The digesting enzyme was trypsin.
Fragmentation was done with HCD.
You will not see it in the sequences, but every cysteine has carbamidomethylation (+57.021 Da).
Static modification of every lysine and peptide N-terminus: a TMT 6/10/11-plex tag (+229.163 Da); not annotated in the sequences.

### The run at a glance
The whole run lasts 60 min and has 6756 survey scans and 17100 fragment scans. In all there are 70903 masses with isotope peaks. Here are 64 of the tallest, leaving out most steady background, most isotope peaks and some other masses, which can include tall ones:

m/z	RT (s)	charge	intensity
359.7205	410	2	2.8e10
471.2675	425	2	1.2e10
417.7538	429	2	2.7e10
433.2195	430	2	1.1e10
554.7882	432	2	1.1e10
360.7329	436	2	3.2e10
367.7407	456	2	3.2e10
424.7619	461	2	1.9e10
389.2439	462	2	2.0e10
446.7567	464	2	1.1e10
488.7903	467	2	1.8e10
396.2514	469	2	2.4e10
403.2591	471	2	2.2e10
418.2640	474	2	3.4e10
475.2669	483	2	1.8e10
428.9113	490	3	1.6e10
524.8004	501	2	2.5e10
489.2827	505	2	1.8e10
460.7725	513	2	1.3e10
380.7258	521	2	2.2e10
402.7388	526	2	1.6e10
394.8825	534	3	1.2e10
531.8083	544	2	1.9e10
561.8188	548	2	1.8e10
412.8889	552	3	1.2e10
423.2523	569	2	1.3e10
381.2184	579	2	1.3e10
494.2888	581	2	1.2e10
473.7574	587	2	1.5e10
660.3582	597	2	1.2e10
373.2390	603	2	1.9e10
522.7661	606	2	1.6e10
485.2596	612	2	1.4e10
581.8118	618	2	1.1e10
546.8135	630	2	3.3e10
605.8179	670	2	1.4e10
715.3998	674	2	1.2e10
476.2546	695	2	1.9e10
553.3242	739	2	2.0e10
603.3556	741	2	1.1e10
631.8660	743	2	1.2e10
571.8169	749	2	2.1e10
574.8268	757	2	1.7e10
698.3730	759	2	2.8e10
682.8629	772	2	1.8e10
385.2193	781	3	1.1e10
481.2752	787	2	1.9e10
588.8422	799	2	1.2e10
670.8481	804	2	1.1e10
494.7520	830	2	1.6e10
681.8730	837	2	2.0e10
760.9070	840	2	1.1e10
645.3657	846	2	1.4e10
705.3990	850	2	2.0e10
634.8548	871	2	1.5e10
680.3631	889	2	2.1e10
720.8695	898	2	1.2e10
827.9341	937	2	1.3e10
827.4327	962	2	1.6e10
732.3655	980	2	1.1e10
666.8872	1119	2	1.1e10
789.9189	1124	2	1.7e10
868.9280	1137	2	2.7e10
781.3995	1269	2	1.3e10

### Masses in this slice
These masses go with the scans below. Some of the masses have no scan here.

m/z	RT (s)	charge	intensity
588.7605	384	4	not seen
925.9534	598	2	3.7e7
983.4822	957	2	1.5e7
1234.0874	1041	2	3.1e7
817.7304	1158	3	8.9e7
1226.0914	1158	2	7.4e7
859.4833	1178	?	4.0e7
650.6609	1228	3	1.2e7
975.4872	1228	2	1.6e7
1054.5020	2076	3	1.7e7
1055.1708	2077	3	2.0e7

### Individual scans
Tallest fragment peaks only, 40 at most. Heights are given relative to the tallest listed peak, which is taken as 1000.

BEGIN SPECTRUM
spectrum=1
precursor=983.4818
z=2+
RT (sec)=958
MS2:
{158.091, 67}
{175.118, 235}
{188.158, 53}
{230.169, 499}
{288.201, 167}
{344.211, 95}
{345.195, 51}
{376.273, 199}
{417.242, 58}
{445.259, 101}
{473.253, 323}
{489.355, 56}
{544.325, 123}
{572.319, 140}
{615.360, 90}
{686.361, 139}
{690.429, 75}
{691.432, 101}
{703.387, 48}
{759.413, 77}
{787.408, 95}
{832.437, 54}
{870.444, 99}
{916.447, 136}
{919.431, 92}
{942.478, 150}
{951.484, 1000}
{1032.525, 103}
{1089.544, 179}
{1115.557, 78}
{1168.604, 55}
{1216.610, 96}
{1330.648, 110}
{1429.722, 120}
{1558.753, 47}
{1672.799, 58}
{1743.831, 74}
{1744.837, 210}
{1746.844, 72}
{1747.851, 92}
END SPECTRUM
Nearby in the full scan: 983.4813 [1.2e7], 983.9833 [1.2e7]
Peak identities: 175.118: y1 +R; 288.201: y2 +L; 417.242: y3 +E; 1032.525: y9; 344.211: b1 +N; 473.253: b2 +E; 572.319: b3 +V; 686.361: b4 +N; 787.408: b5 +T; 158.091: y1-NH3; 1115.557: y10-CH4SO; 1216.610: y11-CH4SO; 1330.648: y12-CH4SO; 1429.722: y13-CH4SO; 1558.753: y14-CH4SO; 870.444: b6-CH4SO; 1168.604: b9-CH4SO; 445.259: a2; 544.325: a3; 759.413: a5; 951.484: precursor-CH4SO(2+); 230.169: cleaved tag
Top hit: NEVNTM(ox)LGQSTEELR [0.99]

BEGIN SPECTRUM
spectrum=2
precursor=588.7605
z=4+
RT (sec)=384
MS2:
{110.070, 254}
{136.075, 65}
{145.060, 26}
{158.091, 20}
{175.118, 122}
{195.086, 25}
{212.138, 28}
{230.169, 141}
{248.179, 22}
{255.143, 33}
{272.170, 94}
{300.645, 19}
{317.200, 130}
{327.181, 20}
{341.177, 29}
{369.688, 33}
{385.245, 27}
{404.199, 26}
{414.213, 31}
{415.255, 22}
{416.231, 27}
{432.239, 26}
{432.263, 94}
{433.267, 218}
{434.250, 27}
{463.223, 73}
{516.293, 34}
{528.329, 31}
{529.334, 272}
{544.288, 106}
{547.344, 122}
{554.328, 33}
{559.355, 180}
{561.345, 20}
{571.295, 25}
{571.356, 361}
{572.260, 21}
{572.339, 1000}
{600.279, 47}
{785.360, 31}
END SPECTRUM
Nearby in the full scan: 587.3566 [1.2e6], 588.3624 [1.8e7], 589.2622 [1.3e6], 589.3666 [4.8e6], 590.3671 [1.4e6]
Peak identities: 175.118: y1 +R; 463.223: y5; 600.279: y6 +H; 300.645: y6(2+); 785.360: y8 +GQ; 416.231: b2 +GE; 544.288: b3 +Q; 341.177: b4(2+) +H; 369.688: b5(2+) +G; 572.260: b10(2+); 158.091: y1-NH3; 404.199: b6-H2O(2+); 516.293: a3; 110.070: imm H; 136.075: imm Y; 230.169: cleaved tag
Top hit: GEQHGSSSGSSSSYGQHGSGSR [0.90]

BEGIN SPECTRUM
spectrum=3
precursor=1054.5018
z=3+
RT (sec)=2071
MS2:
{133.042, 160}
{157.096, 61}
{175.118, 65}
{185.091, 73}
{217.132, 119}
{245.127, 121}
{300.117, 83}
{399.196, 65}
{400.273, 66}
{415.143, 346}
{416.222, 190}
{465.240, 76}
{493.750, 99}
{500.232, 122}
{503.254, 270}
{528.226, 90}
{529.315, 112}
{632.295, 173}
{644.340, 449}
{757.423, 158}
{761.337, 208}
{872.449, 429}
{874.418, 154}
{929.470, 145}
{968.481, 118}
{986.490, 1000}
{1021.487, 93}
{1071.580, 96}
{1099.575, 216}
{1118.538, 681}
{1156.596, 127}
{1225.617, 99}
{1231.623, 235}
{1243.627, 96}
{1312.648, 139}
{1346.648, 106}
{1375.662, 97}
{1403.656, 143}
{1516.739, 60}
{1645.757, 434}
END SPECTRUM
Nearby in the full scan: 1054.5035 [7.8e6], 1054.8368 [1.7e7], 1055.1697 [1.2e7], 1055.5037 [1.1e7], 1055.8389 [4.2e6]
Peak identities: 175.118: y1 +R; 416.222: y4 +PSG; 503.254: y5 +S; 632.295: y6 +E; 761.337: y7 +E; 874.418: y8 +L; 1021.487: y9 +F; 1118.538: y10 +P; 1231.623: y11 +L; 1346.648: y12 +D; 1645.757: y15 +PSD; 400.273: b2 +GL; 529.315: b3 +E; 644.340: b4 +D; 757.423: b5 +L; 872.449: b6 +D; 929.470: b7 +G; 986.490: b8 +G; 1099.575: b9 +L; 1156.596: b10 +G; 1243.627: b11 +S; 1403.656: b12 +C; 1516.739: b13 +I; 399.196: y4-NH3; 968.481: b8-H2O; 1225.617: b11-H2O; 1071.580: a9; 1375.662: a12; 157.096: internal PS-CO; 185.091: internal PS; 217.132: internal PF-CO; 245.127: internal PF; 300.117: internal PSD; 415.143: internal PSDD; 528.226: internal PSDDL; 133.042: imm C(cam)
Top hit: GLEDLDGGLGSCIPSDDLPFLEESPSGR [0.99]

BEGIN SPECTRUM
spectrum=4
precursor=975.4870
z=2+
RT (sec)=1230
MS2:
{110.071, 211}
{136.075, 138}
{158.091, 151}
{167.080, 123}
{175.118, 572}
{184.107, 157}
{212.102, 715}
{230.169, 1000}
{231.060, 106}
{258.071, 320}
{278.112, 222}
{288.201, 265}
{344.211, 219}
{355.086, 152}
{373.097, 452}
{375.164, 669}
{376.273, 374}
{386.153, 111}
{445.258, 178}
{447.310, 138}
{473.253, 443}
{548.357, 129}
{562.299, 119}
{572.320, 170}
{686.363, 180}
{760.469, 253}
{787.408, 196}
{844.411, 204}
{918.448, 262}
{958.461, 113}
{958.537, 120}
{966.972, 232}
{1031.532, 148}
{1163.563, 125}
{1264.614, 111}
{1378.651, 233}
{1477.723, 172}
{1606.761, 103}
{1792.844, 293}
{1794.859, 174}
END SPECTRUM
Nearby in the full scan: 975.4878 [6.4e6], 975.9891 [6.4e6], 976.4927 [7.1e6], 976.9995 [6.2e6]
Compared with scan 1, this peptide measures about 15.99 Da lighter. Recurring here: that scan's b1, b2, b3, b4, b5, y1 and y2.
Peak identities: 175.118: y1 +R; 288.201: y2 +L; 1163.563: y10; 1264.614: y11 +T; 1378.651: y12 +N; 1477.723: y13 +V; 1606.761: y14 +E; 344.211: b1 +N; 473.253: b2 +E; 572.320: b3 +V; 686.363: b4 +N; 787.408: b5 +T; 918.448: b6 +M; 1031.532: b7 +L; 158.091: y1-NH3; 844.411: y7-H2O; 445.258: a2; 966.972: precursor-NH3(2+); 230.169: cleaved tag
Top hit: NEVNTMLGQSTEELR [0.99]

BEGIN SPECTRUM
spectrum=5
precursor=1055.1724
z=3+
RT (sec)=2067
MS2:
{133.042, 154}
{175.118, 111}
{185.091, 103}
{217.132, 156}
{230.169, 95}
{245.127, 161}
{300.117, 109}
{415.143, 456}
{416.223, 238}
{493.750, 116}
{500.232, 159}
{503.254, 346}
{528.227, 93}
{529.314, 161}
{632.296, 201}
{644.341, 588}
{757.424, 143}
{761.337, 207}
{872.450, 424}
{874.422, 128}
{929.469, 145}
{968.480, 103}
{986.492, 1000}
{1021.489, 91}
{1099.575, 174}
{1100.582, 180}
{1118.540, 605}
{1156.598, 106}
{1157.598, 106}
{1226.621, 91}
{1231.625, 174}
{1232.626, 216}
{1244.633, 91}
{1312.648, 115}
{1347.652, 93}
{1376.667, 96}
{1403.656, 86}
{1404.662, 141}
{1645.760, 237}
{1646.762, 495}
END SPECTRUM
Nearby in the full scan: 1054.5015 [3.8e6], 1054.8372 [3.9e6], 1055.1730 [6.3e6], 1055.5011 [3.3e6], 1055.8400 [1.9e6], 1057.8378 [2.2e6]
Peak identities: 175.118: y1 +R; 416.223: y4 +PSG; 503.254: y5 +S; 632.296: y6 +E; 761.337: y7 +E; 874.422: y8 +L; 1021.489: y9 +F; 1118.540: y10 +P; 1231.625: y11 +L; 1645.760: y15; 529.314: b3 +GLE; 644.341: b4 +D; 757.424: b5 +L; 872.450: b6 +D; 929.469: b7 +G; 986.492: b8 +G; 1099.575: b9 +L; 1156.598: b10 +G; 1403.656: b12 +SC; 968.480: b8-H2O; 185.091: internal PS; 217.132: internal PF-CO; 245.127: internal PF; 300.117: internal PSD; 415.143: internal PSDD; 528.227: internal PSDDL; 133.042: imm C(cam); 230.169: cleaved tag; 1100.582: b9 iso1; 1157.598: b10 iso1; 1232.626: y11 iso1; 1404.662: b12 iso1; 1646.762: y15 iso1
Top hit: GLEDLDGGLGSCIPSDDLPFLEESPSGR at M+2 [0.99]

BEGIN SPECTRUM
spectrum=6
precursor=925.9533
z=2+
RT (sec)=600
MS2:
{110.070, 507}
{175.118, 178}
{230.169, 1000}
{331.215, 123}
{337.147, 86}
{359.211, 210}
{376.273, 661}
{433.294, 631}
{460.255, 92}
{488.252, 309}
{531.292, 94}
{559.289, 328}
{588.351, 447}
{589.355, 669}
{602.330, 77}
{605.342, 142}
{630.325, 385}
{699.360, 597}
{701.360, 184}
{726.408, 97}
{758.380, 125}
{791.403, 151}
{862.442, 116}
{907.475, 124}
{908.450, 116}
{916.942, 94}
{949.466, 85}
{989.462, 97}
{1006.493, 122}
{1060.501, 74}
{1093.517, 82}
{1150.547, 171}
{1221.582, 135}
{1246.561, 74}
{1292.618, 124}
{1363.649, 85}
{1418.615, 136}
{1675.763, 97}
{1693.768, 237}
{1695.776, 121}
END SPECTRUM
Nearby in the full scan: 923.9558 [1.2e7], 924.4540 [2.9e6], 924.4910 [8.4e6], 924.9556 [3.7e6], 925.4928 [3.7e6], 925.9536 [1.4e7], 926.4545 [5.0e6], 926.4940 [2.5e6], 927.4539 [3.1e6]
Peak identities: 376.273: y1 +K; 433.294: y2 +G; 605.342: y4 +GD; 791.403: y6 +GE; 862.442: y7 +A; 949.466: y8 +S; 1006.493: y9 +G; 1093.517: y10 +S; 1150.547: y11 +G; 1221.582: y12 +A; 1292.618: y13 +A; 1363.649: y14 +A; 359.211: b1 +E; 488.252: b2 +E; 559.289: b3 +A; 630.325: b4 +A; 701.360: b5 +A; 758.380: b6 +G; 989.462: b9 +SGS; 1060.501: b10 +A; 1246.561: b12 +GE; 1418.615: b14 +GD; 331.215: a1; 460.255: a2; 531.292: a3; 602.330: a4; 916.942: precursor-H2O(2+); 230.169: cleaved tag
Top hit: EEAAAGSGSAGEGDGK [0.99]

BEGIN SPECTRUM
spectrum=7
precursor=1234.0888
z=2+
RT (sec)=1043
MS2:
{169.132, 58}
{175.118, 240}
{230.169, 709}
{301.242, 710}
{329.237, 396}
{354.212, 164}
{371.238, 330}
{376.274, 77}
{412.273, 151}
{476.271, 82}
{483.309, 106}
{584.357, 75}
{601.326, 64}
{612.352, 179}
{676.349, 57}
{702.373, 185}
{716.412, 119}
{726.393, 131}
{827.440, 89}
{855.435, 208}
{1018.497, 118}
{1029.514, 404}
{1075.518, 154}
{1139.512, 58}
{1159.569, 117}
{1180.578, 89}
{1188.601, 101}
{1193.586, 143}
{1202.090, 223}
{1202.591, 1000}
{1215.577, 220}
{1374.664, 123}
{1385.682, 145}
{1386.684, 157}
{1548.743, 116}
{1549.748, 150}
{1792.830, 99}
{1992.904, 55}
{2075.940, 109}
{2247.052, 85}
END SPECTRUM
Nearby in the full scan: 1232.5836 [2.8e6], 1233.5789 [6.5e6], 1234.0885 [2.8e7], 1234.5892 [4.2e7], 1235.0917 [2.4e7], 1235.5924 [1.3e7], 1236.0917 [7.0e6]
Peak identities: 175.118: y1 +R; 371.238: y3 +PV; 601.326: y5 +TE; 702.373: y6 +T; 1029.514: y9 +PTE; 1215.577: y11 +GE; 1385.682: y13 +GI; 1548.743: y14 +Y; 329.237: b1 +V; 476.271: b2 +M(ox); 676.349: b4 +AE; 1139.512: b8; 354.212: y3-NH3; 412.273: b2-CH4SO; 483.309: b3-CH4SO; 612.352: b4-CH4SO; 726.393: b5-CH4SO; 855.435: b6-CH4SO; 1018.497: b7-CH4SO; 1075.518: b8-CH4SO; 1188.601: b9-CH4SO; 1374.664: b11-CH4SO; 301.242: a1; 1202.090: precursor-CH4SO(2+); 230.169: cleaved tag; 1386.684: y13 iso1; 1549.748: y14 iso1
Top hit: VM(ox)AENEYGIGEPTETTEPVR [0.99]

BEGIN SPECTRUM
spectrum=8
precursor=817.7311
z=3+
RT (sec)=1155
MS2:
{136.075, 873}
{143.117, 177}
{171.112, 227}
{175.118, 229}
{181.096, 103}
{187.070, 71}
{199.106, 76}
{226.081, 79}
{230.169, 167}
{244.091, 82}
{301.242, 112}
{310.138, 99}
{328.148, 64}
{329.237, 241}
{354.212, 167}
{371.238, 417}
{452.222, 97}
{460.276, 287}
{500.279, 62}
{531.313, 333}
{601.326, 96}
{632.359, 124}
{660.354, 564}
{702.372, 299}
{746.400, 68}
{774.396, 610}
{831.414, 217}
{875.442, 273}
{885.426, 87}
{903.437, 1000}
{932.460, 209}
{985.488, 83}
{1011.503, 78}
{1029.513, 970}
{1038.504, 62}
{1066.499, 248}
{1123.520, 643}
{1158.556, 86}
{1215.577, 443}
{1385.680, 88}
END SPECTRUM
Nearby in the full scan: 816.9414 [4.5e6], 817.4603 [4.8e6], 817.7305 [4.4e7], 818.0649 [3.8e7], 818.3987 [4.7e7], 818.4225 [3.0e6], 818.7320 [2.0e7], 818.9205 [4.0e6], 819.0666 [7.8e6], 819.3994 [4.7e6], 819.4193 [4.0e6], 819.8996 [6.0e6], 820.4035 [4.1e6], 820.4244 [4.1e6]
Against scan 7, this peptide measures about 15.99 Da lighter. Shared peaks include scan 7's b1, y1, y3, y5, y6, y9, y11 and y13. Shifted by that mass: that scan's b2 to 460.276, b4 to 660.354, b8 to 1123.520.
Peak identities: 175.118: y1 +R; 371.238: y3 +PV; 500.279: y4 +E; 601.326: y5 +T; 702.372: y6 +T; 831.414: y7 +E; 932.460: y8 +T; 1029.513: y9 +P; 1158.556: y10 +E; 1215.577: y11 +G; 1385.680: y13 +GI; 329.237: b1 +V; 460.276: b2 +M; 531.313: b3 +A; 660.354: b4 +E; 774.396: b5 +N; 903.437: b6 +E; 1066.499: b7 +Y; 1123.520: b8 +G; 354.212: y3-NH3; 1011.503: y9-H2O; 885.426: b6-H2O; 301.242: a1; 632.359: a4; 746.400: a5; 875.442: a6; 1038.504: a7; 143.117: internal GI-CO; 171.112: internal GI; 181.096: internal PT-H2O; 187.070: internal GE; 199.106: internal PT; 226.081: internal EN-H2O; 244.091: internal EN; 310.138: internal EPT-H2O; 328.148: internal EPT; 136.075: imm Y; 230.169: cleaved tag
Top hit: VMAENEYGIGEPTETTEPVR [0.99]

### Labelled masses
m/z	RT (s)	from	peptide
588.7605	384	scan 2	GEQHGSSSGSSSSYGQHGSGSR
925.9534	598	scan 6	EEAAAGSGSAGEGDGK
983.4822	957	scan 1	NEVNTM(ox)LGQSTEELR
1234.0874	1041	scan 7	VM(ox)AENEYGIGEPTETTEPVR
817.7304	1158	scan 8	VMAENEYGIGEPTETTEPVR
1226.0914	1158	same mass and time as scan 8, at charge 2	VMAENEYGIGEPTETTEPVR
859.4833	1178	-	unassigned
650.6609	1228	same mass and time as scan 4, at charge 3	NEVNTMLGQSTEELR
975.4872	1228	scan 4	NEVNTMLGQSTEELR
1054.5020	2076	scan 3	GLEDLDGGLGSCIPSDDLPFLEESPSGR
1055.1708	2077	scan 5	GLEDLDGGLGSCIPSDDLPFLEESPSGR at M+2